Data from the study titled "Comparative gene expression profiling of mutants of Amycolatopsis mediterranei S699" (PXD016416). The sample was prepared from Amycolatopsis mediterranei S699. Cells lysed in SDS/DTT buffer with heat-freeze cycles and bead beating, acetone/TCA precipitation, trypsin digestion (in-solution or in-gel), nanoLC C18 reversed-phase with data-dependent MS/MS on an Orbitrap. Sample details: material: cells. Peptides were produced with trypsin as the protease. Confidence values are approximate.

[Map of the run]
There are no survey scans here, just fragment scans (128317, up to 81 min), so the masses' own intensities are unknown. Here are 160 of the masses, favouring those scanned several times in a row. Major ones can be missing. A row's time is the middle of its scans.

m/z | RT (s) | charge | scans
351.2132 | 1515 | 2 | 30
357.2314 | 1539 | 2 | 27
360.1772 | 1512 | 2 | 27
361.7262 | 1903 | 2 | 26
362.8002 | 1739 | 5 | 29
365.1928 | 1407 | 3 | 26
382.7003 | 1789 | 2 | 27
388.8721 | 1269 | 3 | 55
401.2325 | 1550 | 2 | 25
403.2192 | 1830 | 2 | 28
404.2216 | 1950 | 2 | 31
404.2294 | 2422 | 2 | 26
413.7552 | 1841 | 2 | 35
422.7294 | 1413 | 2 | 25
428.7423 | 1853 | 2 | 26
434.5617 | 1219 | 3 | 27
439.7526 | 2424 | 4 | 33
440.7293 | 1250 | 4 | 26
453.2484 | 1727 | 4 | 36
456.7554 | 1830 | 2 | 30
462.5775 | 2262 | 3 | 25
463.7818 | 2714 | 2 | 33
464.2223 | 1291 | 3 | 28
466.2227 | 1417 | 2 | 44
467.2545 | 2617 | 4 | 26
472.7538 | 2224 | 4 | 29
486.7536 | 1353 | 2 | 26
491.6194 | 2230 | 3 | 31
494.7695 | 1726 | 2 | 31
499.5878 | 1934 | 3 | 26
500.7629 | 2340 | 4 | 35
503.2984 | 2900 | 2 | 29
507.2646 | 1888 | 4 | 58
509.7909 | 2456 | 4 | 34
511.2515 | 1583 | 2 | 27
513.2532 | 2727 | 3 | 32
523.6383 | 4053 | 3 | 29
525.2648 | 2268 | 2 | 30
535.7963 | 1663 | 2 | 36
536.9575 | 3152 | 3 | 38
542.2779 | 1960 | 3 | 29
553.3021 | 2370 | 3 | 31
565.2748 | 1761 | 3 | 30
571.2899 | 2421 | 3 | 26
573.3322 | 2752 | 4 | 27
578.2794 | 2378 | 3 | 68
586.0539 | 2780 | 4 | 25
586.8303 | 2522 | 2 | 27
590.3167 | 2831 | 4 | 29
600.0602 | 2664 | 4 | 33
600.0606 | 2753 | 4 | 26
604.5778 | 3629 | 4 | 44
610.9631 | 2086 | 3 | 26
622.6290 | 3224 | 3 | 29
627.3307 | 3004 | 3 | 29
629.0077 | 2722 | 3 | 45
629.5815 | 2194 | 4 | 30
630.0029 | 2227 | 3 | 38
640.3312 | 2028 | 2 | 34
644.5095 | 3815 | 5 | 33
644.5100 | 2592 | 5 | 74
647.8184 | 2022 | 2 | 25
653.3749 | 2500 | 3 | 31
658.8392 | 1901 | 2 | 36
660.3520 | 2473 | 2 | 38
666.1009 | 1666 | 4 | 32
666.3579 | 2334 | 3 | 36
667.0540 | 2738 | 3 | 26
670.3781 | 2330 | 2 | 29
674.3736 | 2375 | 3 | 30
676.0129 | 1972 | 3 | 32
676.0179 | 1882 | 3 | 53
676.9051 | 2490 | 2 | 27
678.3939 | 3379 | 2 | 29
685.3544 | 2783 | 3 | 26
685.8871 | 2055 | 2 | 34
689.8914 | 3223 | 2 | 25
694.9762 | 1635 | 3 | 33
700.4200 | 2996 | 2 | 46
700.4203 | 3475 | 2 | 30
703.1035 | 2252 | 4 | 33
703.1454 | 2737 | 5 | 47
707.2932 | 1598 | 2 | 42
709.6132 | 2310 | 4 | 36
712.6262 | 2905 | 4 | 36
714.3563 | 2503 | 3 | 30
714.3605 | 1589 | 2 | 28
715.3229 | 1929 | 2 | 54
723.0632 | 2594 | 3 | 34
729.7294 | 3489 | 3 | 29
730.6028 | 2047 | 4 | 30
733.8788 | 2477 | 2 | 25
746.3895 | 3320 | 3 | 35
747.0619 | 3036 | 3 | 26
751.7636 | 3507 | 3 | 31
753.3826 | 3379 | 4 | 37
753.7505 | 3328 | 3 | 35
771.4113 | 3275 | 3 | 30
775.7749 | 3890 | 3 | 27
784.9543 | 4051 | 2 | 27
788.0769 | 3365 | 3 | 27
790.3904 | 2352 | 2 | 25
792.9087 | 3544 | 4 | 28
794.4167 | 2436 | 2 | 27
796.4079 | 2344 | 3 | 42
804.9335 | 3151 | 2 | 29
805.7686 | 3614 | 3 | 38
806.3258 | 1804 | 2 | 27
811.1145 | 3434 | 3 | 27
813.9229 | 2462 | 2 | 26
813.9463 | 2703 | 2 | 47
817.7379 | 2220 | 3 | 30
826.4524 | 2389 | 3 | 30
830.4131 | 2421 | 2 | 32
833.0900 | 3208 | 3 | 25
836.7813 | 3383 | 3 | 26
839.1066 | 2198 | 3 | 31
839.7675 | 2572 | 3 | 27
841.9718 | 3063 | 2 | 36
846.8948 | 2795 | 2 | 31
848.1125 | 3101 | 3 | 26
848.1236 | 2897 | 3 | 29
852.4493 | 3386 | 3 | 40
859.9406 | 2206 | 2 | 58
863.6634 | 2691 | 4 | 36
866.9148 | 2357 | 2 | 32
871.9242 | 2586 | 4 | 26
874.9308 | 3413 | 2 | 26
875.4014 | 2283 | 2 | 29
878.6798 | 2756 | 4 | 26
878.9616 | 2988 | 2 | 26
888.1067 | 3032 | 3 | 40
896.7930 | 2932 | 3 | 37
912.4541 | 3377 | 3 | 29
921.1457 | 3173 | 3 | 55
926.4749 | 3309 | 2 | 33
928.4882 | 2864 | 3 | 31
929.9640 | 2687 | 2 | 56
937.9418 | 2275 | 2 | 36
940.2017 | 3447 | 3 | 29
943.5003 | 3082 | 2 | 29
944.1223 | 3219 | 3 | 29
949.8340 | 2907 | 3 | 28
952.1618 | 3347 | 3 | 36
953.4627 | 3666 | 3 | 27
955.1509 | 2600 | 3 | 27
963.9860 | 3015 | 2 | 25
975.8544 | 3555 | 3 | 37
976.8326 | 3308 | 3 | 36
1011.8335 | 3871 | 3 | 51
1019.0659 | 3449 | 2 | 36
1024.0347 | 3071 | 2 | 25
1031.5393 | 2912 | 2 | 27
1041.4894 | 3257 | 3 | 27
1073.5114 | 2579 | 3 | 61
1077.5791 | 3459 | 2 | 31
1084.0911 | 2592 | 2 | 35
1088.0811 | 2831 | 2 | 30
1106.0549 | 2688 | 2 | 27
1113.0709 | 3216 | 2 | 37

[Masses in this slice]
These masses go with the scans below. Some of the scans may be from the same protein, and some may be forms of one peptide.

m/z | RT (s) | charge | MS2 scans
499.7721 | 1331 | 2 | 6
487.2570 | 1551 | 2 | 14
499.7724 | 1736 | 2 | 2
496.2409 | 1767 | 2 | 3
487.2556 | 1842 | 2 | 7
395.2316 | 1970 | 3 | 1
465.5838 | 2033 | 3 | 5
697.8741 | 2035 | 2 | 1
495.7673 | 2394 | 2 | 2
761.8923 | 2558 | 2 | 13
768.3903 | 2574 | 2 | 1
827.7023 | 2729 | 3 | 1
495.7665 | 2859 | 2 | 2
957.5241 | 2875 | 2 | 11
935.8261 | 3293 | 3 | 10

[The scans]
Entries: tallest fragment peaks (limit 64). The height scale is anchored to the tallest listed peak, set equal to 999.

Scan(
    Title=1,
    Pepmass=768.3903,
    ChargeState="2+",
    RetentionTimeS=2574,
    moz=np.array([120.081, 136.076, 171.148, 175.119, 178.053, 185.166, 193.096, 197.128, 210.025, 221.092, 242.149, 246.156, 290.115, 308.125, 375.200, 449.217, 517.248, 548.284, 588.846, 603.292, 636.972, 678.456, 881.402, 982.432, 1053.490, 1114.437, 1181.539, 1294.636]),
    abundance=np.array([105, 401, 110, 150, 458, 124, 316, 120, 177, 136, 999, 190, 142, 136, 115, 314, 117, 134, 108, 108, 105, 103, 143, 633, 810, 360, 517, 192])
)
First choice: AAVLQATYDDLEAR
Estimated probability: 99%
Source protein: Poly(A) polymerase (RAM_47920, A0A9R0PDY3)
What each peak is:
mz,ion
136.076,Y immonium
175.119,y1
242.149,b3
246.156,y2
375.200,y3
881.402,y7
982.432,y8
1053.490,y9
1181.539,y10
1294.636,y11

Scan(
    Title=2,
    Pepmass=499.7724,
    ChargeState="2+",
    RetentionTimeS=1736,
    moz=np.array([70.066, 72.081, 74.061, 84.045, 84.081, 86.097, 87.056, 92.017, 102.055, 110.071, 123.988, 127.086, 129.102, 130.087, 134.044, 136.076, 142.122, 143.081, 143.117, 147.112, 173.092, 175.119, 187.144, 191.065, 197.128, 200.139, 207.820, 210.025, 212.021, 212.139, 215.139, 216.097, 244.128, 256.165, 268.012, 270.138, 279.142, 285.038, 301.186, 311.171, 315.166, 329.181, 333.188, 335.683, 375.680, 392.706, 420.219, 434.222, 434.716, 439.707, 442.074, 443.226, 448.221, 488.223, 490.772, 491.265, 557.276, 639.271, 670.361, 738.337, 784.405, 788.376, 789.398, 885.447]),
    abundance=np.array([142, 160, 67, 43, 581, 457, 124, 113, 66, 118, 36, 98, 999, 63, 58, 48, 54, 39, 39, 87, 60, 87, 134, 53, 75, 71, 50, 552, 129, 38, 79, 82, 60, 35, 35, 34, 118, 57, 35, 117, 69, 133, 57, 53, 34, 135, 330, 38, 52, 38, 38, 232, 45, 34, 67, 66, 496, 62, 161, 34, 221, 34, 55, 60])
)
First choice: LTNLHSASR
Estimated probability: 99%
Source protein: Phthiocerol/phthiodiolone dimycocerosyl transferase (RAM_03305, A0A9R0NR74)
What each peak is:
mz,ion
74.061,T immonium
86.097,L/I immonium
87.056,N immonium
110.071,H immonium
175.119,y1
187.144,a2
197.128,b2-H2O
215.139,b2
216.097,internal-TN
270.138,y5-H2O++
279.142,y5++
301.186,a3
311.171,b3-H2O
329.181,b3
333.188,y3
335.683,y6++
392.706,y7++
420.219,y4
434.222,y8-H2O++
434.716,y8-NH3++
443.226,y8++
490.772,parent-H2O++
557.276,y5
670.361,y6
784.405,y7
885.447,y8

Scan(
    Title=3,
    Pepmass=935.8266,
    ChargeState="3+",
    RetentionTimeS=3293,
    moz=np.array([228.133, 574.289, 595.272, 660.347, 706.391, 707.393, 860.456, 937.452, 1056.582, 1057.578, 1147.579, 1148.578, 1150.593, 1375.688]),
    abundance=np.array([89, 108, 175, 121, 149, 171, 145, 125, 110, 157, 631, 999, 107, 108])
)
First choice: VLAGHIDPGPVFDLNLPLDQVAEGYR
Estimated probability: 60%
Source protein: Threonine dehydrogenase and related Zn-dependent dehydrogenase (RAM_18960, A0A9R0NX71), if the peptide is right
What each peak is:
mz,ion
228.133,internal-LN
574.289,y10++
595.272,y5
706.391,b7
707.393,b14-H2O++
860.456,b9
937.452,y8
1056.582,b11
1147.579,y10

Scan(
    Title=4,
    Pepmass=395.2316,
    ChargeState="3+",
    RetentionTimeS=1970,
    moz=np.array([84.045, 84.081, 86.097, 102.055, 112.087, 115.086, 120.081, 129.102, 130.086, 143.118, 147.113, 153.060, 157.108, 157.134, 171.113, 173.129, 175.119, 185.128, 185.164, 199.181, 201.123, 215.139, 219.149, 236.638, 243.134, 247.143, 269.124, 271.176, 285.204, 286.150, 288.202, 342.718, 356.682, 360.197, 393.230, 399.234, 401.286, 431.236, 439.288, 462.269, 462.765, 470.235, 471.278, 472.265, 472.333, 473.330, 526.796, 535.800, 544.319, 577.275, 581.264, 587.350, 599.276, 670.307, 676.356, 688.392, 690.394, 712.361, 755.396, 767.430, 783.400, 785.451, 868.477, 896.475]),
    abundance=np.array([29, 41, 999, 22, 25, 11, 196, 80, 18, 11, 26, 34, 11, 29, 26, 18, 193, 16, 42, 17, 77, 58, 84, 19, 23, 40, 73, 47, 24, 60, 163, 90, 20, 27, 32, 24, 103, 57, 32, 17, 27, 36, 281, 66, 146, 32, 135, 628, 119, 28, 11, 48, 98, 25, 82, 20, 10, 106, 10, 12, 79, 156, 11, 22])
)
First choice: IERPTDAIIR
Estimated probability: 99%
Source protein: Threonine dehydrogenase and related Zn-dependent dehydrogenase (RAM_18960, A0A9R0NX71)
What each peak is:
mz,ion
84.045,E-H2O immonium
86.097,L/I immonium
102.055,E immonium
112.087,R-NH3 immonium
157.108,y1-H2O
157.134,internal-AI-CO
175.119,y1
185.128,internal-AI
215.139,a2
243.134,b2
271.176,y2-NH3
286.150,internal-ER
288.202,y2
356.682,b6++
393.230,y7++
399.234,b3
401.286,y3
462.269,y8-H2O++
462.765,y8-NH3++
470.235,internal-RPTD
471.278,y8++
526.796,y9-H2O++
535.800,y9++
587.350,y5
688.392,y6
712.361,b6
767.430,y7-H2O
783.400,b7
785.451,y7
896.475,b8

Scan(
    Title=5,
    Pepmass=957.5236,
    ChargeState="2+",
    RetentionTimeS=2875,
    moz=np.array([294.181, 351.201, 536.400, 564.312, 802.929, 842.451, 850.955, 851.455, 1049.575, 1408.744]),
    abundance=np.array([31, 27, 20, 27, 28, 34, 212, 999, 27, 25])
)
First choice: LTPPVGATEGTNVLGGVGFK
Estimated probability: 60%
Source protein: Phthiocerol/phthiodiolone dimycocerosyl transferase (RAM_03305, A0A9R0NR74), if the peptide is right
What each peak is:
mz,ion
294.181,y2
351.201,y3
564.312,y6

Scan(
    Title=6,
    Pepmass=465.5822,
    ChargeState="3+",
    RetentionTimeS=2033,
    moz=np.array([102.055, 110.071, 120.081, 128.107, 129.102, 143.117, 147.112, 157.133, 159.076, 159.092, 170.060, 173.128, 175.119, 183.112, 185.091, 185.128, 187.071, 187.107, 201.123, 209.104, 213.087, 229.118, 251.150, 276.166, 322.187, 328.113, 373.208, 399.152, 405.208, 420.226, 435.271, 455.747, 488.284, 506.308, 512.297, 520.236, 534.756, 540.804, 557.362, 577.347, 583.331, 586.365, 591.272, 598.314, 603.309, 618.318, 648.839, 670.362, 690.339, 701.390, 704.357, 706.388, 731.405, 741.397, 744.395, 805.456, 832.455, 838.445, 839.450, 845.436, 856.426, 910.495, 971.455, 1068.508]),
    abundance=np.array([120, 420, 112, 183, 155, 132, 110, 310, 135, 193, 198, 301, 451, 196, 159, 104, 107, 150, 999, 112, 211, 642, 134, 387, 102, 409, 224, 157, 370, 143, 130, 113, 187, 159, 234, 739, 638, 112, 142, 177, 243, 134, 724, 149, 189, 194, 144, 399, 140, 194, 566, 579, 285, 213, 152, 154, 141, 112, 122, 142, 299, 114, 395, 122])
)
First choice: VTDGIAHDAVAIGR
Estimated probability: 90%
Source protein: Phthiocerol/phthiodiolone dimycocerosyl transferase (RAM_03305, A0A9R0NR74)
What each peak is:
mz,ion
110.071,H immonium
173.128,a2
175.119,y1
183.112,b2-H2O
201.123,b2
586.365,y6
701.390,y7
838.445,y8
Further peaks fit a co-eluting peptide: ALLHAAEVADETR, 3+, precursor 465.91. Ions: b2 185.128, y2 276.166, y3 405.208, b4 435.271, b5 506.308, y4 520.236, b6 577.347, y5 591.272, y6 690.339, b7 706.388, b8 805.456

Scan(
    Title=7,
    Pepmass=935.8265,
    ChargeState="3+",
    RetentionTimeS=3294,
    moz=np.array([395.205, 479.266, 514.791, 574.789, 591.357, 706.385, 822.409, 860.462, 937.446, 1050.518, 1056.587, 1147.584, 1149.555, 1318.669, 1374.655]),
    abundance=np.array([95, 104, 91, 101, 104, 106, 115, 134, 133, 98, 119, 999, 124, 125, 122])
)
First choice: VLAGHIDPGPVFDLNLPLDQVAEGYR
Estimated probability: 90%
Source protein: Threonine dehydrogenase and related Zn-dependent dehydrogenase (RAM_18960, A0A9R0NX71)
What each peak is:
mz,ion
395.205,y3
479.266,b10++
591.357,b6
706.385,b7
822.409,y7
860.462,b9
937.446,y8
1050.518,y9
1056.587,b11
1147.584,y10
1318.669,b13

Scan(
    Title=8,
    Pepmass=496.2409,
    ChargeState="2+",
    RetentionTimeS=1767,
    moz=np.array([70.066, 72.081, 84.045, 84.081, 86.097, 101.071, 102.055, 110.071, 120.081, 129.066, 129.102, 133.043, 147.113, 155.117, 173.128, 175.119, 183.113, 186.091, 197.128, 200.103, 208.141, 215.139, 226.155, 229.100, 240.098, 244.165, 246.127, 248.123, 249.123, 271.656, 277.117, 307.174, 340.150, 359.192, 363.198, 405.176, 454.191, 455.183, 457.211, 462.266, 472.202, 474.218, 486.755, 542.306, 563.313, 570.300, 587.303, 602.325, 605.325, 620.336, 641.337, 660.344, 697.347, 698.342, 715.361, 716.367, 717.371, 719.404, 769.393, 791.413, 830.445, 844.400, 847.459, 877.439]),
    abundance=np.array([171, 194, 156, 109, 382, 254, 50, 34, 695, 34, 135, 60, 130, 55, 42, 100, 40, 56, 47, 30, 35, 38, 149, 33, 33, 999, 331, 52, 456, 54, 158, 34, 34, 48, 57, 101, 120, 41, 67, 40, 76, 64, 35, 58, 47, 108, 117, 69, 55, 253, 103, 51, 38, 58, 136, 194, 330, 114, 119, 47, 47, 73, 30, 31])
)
First choice: FEQLDDPK
Estimated probability: 99%
Source protein: Threonine dehydrogenase and related Zn-dependent dehydrogenase (RAM_18960, A0A9R0NX71)
What each peak is:
mz,ion
70.066,P immonium
84.045,E-H2O immonium
84.081,K-NH3 immonium
86.097,L/I immonium
101.071,Q immonium
102.055,E immonium
120.081,F immonium
129.102,y1-H2O
147.113,y1
226.155,y2-H2O
229.100,y4-NH3++
244.165,y2
249.123,a2
277.117,b2
359.192,y3
405.176,b3
472.202,internal-QLDD
474.218,y4
587.303,y5
697.347,y6-H2O
715.361,y6
844.400,y7
Further peaks fit a co-eluting peptide: GRENIAQVGTVTSR, 3+, precursor 496.60. Ions: y1 175.119, y3 363.198, y4 462.266, y5 563.313, b5 570.300, y6 620.336, b6 641.337, y7 719.404, b7 769.393, y8 847.459

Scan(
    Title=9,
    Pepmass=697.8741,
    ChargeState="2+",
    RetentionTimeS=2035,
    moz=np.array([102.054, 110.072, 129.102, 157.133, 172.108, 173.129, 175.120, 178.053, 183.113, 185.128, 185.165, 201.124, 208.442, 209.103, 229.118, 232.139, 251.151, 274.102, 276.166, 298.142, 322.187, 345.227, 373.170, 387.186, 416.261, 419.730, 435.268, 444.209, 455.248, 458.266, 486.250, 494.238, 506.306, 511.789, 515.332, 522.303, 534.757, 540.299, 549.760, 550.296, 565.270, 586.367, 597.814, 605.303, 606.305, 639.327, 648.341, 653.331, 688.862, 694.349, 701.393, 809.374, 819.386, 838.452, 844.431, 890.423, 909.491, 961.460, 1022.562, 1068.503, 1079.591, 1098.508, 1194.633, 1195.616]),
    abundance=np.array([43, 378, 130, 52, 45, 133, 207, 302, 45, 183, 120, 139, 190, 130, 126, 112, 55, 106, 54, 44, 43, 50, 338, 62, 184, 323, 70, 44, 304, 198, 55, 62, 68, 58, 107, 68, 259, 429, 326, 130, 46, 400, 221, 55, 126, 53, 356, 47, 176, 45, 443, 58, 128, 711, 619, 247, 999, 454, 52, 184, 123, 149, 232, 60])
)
Same neutral mass as scan 6, at another charge and at about the same time. Recurring here: that scan's b2, y1, y6, y7 and y8.
First choice: VTDGIAHDAVAIGR
Estimated probability: 99%
Source protein: Phthiocerol/phthiodiolone dimycocerosyl transferase (RAM_03305, A0A9R0NR74)
What each peak is:
mz,ion
110.072,H immonium
173.129,a2
175.120,y1
183.113,b2-H2O
201.124,b2
209.103,internal-AH
232.139,y2
274.102,internal-TDG
298.142,b3-H2O
322.187,internal-IAH
345.227,y3
373.170,b4
387.186,internal-TDGI
416.261,y4
419.730,y8++
455.248,y9++
486.250,b5
511.789,y10++
515.332,y5
540.299,y11++
586.367,y6
597.814,y12++
639.327,y13-H2O++
648.341,y13++
688.862,parent-H2O++
694.349,b7
701.393,y7
809.374,b8
838.452,y8
909.491,y9
961.460,b10-H2O
1022.562,y10
1079.591,y11
1194.633,y12
Further peaks fit a co-eluting peptide: ALLHAAEVADETR, 2+, precursor 698.37. Ions: b2 185.128, y2 276.166, b4 435.268, b5 506.306, y7 819.386, y8 890.423

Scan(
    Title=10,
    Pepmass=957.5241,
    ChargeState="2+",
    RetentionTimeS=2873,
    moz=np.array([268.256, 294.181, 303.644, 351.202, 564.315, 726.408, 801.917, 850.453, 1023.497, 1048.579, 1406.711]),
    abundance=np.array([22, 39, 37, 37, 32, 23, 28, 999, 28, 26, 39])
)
First choice: LTPPVGATEGTNVLGGVGFK
Estimated probability: 90%
Source protein: Phthiocerol/phthiodiolone dimycocerosyl transferase (RAM_03305, A0A9R0NR74)
What each peak is:
mz,ion
294.181,y2
351.202,y3
564.315,y6
801.917,y17++
850.453,y18++
1048.579,y11
1406.711,y15

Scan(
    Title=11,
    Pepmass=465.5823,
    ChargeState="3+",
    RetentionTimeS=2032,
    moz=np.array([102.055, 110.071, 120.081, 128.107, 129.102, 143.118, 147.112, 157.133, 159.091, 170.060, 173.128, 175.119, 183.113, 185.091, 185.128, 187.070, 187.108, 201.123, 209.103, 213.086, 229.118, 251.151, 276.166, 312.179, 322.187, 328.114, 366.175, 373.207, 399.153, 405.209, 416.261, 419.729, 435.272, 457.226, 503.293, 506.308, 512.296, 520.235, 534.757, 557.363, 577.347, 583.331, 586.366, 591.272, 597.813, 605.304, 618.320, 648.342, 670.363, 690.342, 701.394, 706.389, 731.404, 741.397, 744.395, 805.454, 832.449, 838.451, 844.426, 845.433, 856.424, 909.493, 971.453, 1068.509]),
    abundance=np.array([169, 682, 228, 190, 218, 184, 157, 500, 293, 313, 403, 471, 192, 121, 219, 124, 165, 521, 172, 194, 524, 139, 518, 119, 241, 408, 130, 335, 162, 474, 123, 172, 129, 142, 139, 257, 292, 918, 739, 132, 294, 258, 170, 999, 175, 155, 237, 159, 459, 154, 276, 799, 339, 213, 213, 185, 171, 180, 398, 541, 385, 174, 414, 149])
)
Same precursor as scan 6 and at about the same time. Recurring here: scan 6's b2, y1, y6, y7 and y8.
First choice: VTDGIAHDAVAIGR
Estimated probability: 90%
Source protein: Phthiocerol/phthiodiolone dimycocerosyl transferase (RAM_03305, A0A9R0NR74)
What each peak is:
mz,ion
110.071,H immonium
173.128,a2
175.119,y1
183.113,b2-H2O
201.123,b2
416.261,y4
419.729,y8++
586.366,y6
597.813,y12++
648.342,y13++
701.394,y7
838.451,y8
909.493,y9
Further peaks fit a co-eluting peptide: ALLHAAEVADETR, 3+, precursor 465.91. Ions: b2 185.128, y2 276.166, y3 405.209, b4 435.272, b5 506.308, y4 520.235, b6 577.347, y5 591.272, y6 690.342, b7 706.389, b8 805.454

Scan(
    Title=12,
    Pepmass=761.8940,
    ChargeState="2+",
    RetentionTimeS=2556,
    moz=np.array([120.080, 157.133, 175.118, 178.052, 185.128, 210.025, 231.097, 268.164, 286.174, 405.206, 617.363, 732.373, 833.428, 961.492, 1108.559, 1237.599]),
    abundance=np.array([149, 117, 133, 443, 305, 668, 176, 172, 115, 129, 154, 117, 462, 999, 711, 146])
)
First choice: LATEFGATDIVTER
Estimated probability: 99%
Source protein: Threonine dehydrogenase and related Zn-dependent dehydrogenase (RAM_18960, A0A9R0NX71)
What each peak is:
mz,ion
120.080,F immonium
157.133,a2
175.118,y1
185.128,b2
231.097,internal-TE
268.164,b3-H2O
286.174,b3
405.206,y3
617.363,y5
732.373,y6
833.428,y7
961.492,y9
1108.559,y10
1237.599,y11

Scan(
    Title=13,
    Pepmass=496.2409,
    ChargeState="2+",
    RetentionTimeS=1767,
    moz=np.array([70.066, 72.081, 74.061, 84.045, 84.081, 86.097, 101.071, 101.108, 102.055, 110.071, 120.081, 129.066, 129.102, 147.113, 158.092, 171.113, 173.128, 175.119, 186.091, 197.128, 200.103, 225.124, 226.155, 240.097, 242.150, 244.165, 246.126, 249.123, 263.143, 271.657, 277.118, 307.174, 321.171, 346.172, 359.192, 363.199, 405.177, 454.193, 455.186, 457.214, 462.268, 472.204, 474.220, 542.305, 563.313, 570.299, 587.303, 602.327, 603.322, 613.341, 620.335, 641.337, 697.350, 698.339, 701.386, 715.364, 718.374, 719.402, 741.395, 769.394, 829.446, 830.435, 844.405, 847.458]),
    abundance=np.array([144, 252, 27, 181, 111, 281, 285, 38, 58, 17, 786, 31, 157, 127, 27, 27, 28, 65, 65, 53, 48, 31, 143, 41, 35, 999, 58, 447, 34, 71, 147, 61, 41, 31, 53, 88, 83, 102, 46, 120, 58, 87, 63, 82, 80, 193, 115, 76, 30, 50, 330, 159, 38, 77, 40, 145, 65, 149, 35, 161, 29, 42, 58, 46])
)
Same precursor as scan 8 and at about the same time. The peaks in common include that scan's b3, y1, y2, y3, y4, y5, y6 and y7.
First choice: FEQLDDPK
Estimated probability: 99%
Source protein: Threonine dehydrogenase and related Zn-dependent dehydrogenase (RAM_18960, A0A9R0NX71)
What each peak is:
mz,ion
70.066,P immonium
84.045,E-H2O immonium
84.081,K-NH3 immonium
86.097,L/I immonium
101.071,Q immonium
101.108,K immonium
102.055,E immonium
120.081,F immonium
129.102,y1-H2O
147.113,y1
226.155,y2-H2O
242.150,internal-QL
244.165,y2
249.123,a2
277.118,b2
359.192,y3
405.177,b3
472.204,internal-QLDD
474.220,y4
587.303,y5
697.350,y6-H2O
698.339,y6-NH3
715.364,y6
844.405,y7
Further peaks fit a co-eluting peptide: GRENIAQVGTVTSR, 3+, precursor 496.60. Ions: y1 175.119, y3 363.199, b4 457.214, y4 462.268, y5 563.313, b5 570.299, y6 620.335, b6 641.337, y7 719.402, b7 769.394, y8 847.458

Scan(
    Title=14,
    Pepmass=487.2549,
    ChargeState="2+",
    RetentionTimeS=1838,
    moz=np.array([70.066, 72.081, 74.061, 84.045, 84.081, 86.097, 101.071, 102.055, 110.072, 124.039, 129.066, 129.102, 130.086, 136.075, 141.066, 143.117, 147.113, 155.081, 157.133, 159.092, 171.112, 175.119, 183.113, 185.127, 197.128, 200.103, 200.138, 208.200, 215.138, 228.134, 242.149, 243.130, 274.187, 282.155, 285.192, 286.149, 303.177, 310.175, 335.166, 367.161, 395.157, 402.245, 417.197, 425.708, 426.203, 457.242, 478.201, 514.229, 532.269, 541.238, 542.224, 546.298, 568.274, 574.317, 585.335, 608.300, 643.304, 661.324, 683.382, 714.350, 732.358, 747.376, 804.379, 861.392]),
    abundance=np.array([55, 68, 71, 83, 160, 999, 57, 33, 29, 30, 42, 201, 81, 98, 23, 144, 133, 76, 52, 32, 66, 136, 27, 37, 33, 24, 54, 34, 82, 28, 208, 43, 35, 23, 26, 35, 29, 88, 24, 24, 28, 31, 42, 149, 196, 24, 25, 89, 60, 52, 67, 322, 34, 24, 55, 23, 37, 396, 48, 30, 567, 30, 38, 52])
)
First choice: AGLADGSVQR
Estimated probability: 99%
Source protein: Phthiocerol/phthiodiolone dimycocerosyl transferase (RAM_03305, A0A9R0NR74)
What each peak is:
mz,ion
72.081,V immonium
84.045,Q-NH3 immonium
86.097,L/I immonium
101.071,a2
129.066,b2
143.117,internal-GL-CO
157.133,internal-LA-CO
171.112,internal-GL
175.119,y1
185.127,internal-LA
200.138,internal-VQ-CO
228.134,internal-VQ
242.149,b3
286.149,y2-NH3
303.177,y2
402.245,y3
546.298,y5
661.324,y6
714.350,y7-H2O
732.358,y7

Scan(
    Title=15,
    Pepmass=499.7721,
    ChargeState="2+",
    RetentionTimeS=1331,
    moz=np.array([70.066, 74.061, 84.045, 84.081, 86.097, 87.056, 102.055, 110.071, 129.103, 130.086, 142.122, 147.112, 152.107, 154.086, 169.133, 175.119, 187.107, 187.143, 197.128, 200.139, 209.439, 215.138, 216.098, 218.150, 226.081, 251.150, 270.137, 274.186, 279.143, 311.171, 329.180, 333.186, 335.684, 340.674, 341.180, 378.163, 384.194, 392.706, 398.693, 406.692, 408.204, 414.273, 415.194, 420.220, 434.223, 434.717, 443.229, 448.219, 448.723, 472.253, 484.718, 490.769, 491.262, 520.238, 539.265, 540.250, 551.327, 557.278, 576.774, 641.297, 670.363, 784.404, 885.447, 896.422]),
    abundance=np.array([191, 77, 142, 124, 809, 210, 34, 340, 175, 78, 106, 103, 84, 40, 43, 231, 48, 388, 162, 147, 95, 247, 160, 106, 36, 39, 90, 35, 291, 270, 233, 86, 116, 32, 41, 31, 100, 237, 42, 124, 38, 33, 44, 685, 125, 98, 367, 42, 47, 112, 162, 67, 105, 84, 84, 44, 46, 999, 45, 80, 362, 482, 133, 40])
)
The same precursor as scan 2, but 7 min earlier. Recurring here: that scan's y5, y5++, y6, y6++, y7, y7++, y8 and y8++.
First choice: LTNLHSASR
Estimated probability: 99%
Source protein: Phthiocerol/phthiodiolone dimycocerosyl transferase (RAM_03305, A0A9R0NR74)
What each peak is:
mz,ion
74.061,T immonium
86.097,L/I immonium
87.056,N immonium
110.071,H immonium
175.119,y1
187.143,a2
197.128,b2-H2O
215.138,b2
216.098,internal-TN
251.150,internal-LH
270.137,y5-H2O++
279.143,y5++
311.171,b3-H2O
329.180,b3
333.186,y3
335.684,y6++
384.194,y7-NH3++
392.706,y7++
420.220,y4
434.223,y8-H2O++
434.717,y8-NH3++
443.229,y8++
490.769,parent-H2O++
491.262,parent-NH3++
539.265,y5-H2O
540.250,y5-NH3
557.278,y5
670.363,y6
784.404,y7
885.447,y8

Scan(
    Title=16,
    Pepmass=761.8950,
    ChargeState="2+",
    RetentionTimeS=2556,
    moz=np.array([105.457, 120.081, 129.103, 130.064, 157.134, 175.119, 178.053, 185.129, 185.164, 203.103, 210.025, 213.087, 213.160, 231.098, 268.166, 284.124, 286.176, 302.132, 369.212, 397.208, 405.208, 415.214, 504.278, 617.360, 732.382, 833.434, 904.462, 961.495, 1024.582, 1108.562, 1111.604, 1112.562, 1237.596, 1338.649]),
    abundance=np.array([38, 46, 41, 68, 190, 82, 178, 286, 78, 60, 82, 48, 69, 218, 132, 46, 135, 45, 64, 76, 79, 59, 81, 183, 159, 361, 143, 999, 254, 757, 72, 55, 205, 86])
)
Same precursor as scan 12 and at about the same time. Recurring here: that scan's y1, y3, y5, y6, y7, y9, y10 and y11.
First choice: LATEFGATDIVTER
Estimated probability: 99%
Source protein: Threonine dehydrogenase and related Zn-dependent dehydrogenase (RAM_18960, A0A9R0NX71)
What each peak is:
mz,ion
120.081,F immonium
157.134,a2
175.119,y1
185.129,b2
185.164,internal-IV-CO
203.103,internal-TE-CO
213.087,internal-TE-H2O
213.160,internal-IV
231.098,internal-TE
268.166,b3-H2O
284.124,internal-ATE-H2O
286.176,b3
302.132,internal-ATE
397.208,b4-H2O
405.208,y3
415.214,b4
504.278,y4
617.360,y5
732.382,y6
833.434,y7
904.462,y8
961.495,y9
1108.562,y10
1237.596,y11
1338.649,y12

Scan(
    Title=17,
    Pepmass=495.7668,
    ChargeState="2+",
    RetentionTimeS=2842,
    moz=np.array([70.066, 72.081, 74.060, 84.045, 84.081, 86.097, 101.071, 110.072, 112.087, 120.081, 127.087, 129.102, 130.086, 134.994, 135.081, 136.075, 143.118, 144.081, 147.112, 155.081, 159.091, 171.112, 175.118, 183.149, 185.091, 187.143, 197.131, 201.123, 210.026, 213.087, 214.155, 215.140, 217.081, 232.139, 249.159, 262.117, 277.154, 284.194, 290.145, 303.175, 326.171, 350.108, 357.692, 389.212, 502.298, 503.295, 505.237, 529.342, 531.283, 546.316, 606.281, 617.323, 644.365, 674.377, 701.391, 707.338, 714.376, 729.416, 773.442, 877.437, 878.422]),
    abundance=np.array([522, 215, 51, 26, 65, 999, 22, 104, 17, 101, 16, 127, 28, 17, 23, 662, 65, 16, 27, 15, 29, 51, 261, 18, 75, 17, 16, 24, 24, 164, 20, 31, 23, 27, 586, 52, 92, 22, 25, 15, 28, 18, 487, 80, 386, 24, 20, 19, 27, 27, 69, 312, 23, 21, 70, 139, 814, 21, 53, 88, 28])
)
First choice: YLPDLVDR
Estimated probability: 99%
Source protein: Threonine dehydrogenase and related Zn-dependent dehydrogenase (RAM_18960, A0A9R0NX71)
What each peak is:
mz,ion
70.066,P immonium
72.081,V immonium
86.097,L/I immonium
112.087,R-NH3 immonium
136.075,Y immonium
175.118,y1
185.091,internal-PD-CO
213.087,internal-PD
249.159,a2
277.154,b2
290.145,y2
326.171,internal-LPD
357.692,y6++
389.212,y3
502.298,y4
617.323,y5
701.391,b6
714.376,y6

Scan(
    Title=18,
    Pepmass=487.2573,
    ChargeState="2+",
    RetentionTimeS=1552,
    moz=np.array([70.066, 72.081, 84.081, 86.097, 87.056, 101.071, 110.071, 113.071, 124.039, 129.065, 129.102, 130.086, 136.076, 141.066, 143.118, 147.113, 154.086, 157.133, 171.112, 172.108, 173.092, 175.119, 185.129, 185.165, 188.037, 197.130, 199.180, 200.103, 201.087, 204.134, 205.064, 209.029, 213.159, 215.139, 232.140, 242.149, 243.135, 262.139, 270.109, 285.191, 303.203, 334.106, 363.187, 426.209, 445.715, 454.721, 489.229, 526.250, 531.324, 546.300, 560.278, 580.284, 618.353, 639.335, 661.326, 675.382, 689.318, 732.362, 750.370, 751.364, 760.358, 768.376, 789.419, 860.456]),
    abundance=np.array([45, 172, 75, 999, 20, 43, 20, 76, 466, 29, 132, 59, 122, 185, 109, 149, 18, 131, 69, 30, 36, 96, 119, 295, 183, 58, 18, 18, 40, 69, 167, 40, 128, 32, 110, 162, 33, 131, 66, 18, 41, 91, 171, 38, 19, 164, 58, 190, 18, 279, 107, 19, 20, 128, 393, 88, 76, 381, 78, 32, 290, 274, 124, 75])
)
The same precursor as scan 14, but 5 min earlier. The peaks in common include scan 14's b2, b3, y1, y5, y6 and y7.
First choice: AGLADGSVQR
Estimated probability: 99%
Source protein: Phthiocerol/phthiodiolone dimycocerosyl transferase (RAM_03305, A0A9R0NR74)
What each peak is:
mz,ion
72.081,V immonium
86.097,L/I immonium
101.071,a2
129.065,b2
175.119,y1
242.149,b3
546.300,y5
661.326,y6
732.362,y7
Further peaks fit a co-eluting peptide: IANGSGVTVR, 2+, precursor 487.27. Ions: b2 185.129, y5 531.324, y6 618.353, y7 675.382, y8 789.419, y9 860.456

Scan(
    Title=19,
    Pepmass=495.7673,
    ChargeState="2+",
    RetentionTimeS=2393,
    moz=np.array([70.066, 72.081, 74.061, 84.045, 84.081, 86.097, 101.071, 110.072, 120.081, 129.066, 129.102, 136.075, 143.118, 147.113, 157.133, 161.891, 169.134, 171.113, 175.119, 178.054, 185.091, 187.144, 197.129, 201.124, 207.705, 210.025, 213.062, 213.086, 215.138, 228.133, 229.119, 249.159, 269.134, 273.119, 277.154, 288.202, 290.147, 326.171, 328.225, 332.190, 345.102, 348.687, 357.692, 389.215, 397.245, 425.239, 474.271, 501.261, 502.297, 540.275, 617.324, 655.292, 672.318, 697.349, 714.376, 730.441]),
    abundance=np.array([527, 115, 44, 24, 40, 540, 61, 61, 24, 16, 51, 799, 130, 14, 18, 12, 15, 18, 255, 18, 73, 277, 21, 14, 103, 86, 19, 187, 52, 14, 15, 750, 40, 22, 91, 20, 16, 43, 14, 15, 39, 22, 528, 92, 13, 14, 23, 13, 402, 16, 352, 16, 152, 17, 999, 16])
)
Same precursor as scan 17, but 7 min earlier. Recurring here: that scan's b2, y1, y2, y3, y4, y5, y6 and y6++.
First choice: YLPDLVDR
Estimated probability: 99%
Source protein: Threonine dehydrogenase and related Zn-dependent dehydrogenase (RAM_18960, A0A9R0NX71)
What each peak is:
mz,ion
70.066,P immonium
72.081,V immonium
86.097,L/I immonium
136.075,Y immonium
175.119,y1
185.091,internal-PD-CO
201.124,internal-DL-CO
213.086,internal-PD
229.119,internal-DL
249.159,a2
273.119,y2-NH3
277.154,b2
290.147,y2
326.171,internal-LPD
348.687,y6-H2O++
357.692,y6++
389.215,y3
425.239,internal-PDLV
502.297,y4
617.324,y5
697.349,y6-NH3
714.376,y6

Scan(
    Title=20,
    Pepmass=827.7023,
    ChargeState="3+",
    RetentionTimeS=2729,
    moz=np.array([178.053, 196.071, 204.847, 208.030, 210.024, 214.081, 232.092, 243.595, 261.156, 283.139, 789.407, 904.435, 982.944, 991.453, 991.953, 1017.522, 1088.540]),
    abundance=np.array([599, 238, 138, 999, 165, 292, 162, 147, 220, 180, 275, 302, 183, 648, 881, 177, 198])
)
First choice: none found

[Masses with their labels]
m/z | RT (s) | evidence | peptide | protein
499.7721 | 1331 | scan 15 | LTNLHSASR | Phthiocerol/phthiodiolone dimycocerosyl transferase (A0A9R0NR74)
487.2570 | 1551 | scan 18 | AGLADGSVQR | Phthiocerol/phthiodiolone dimycocerosyl transferase (A0A9R0NR74)
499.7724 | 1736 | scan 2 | LTNLHSASR | Phthiocerol/phthiodiolone dimycocerosyl transferase (A0A9R0NR74)
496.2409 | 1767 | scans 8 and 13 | FEQLDDPK | Threonine dehydrogenase and related Zn-dependent dehydrogenase (A0A9R0NX71)
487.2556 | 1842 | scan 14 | AGLADGSVQR | Phthiocerol/phthiodiolone dimycocerosyl transferase (A0A9R0NR74)
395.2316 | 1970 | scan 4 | IERPTDAIIR | Threonine dehydrogenase and related Zn-dependent dehydrogenase (A0A9R0NX71)
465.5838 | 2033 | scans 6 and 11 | VTDGIAHDAVAIGR | Phthiocerol/phthiodiolone dimycocerosyl transferase (A0A9R0NR74)
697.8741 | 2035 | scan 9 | VTDGIAHDAVAIGR | Phthiocerol/phthiodiolone dimycocerosyl transferase (A0A9R0NR74)
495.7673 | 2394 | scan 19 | YLPDLVDR | Threonine dehydrogenase and related Zn-dependent dehydrogenase (A0A9R0NX71)
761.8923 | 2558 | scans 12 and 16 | LATEFGATDIVTER | Threonine dehydrogenase and related Zn-dependent dehydrogenase (A0A9R0NX71)
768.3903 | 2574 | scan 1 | AAVLQATYDDLEAR | Poly(A) polymerase (A0A9R0PDY3)
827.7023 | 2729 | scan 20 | no label | -
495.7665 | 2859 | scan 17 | YLPDLVDR | Threonine dehydrogenase and related Zn-dependent dehydrogenase (A0A9R0NX71)
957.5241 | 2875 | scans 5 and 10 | LTPPVGATEGTNVLGGVGFK | Phthiocerol/phthiodiolone dimycocerosyl transferase (A0A9R0NR74)
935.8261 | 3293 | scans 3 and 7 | VLAGHIDPGPVFDLNLPLDQVAEGYR | Threonine dehydrogenase and related Zn-dependent dehydrogenase (A0A9R0NX71)

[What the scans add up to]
- Scans 2, 6, 9, 10, 11, 14, 15 and 18: 4 peptides of Phthiocerol/phthiodiolone dimycocerosyl transferase (RAM_03305, A0A9R0NR74). These scans cover residues 252-285, 293-302 and 345-353 of its 403 residues. Scan 5 may belong here too.
- Scans 4, 7, 8, 12, 13, 16, 17 and 19: 5 peptides of Threonine dehydrogenase and related Zn-dependent dehydrogenase (RAM_18960, A0A9R0NX71). These scans cover residues 14-31, 202-215 and 291-324 of its 338 residues. Scan 3 may belong here too.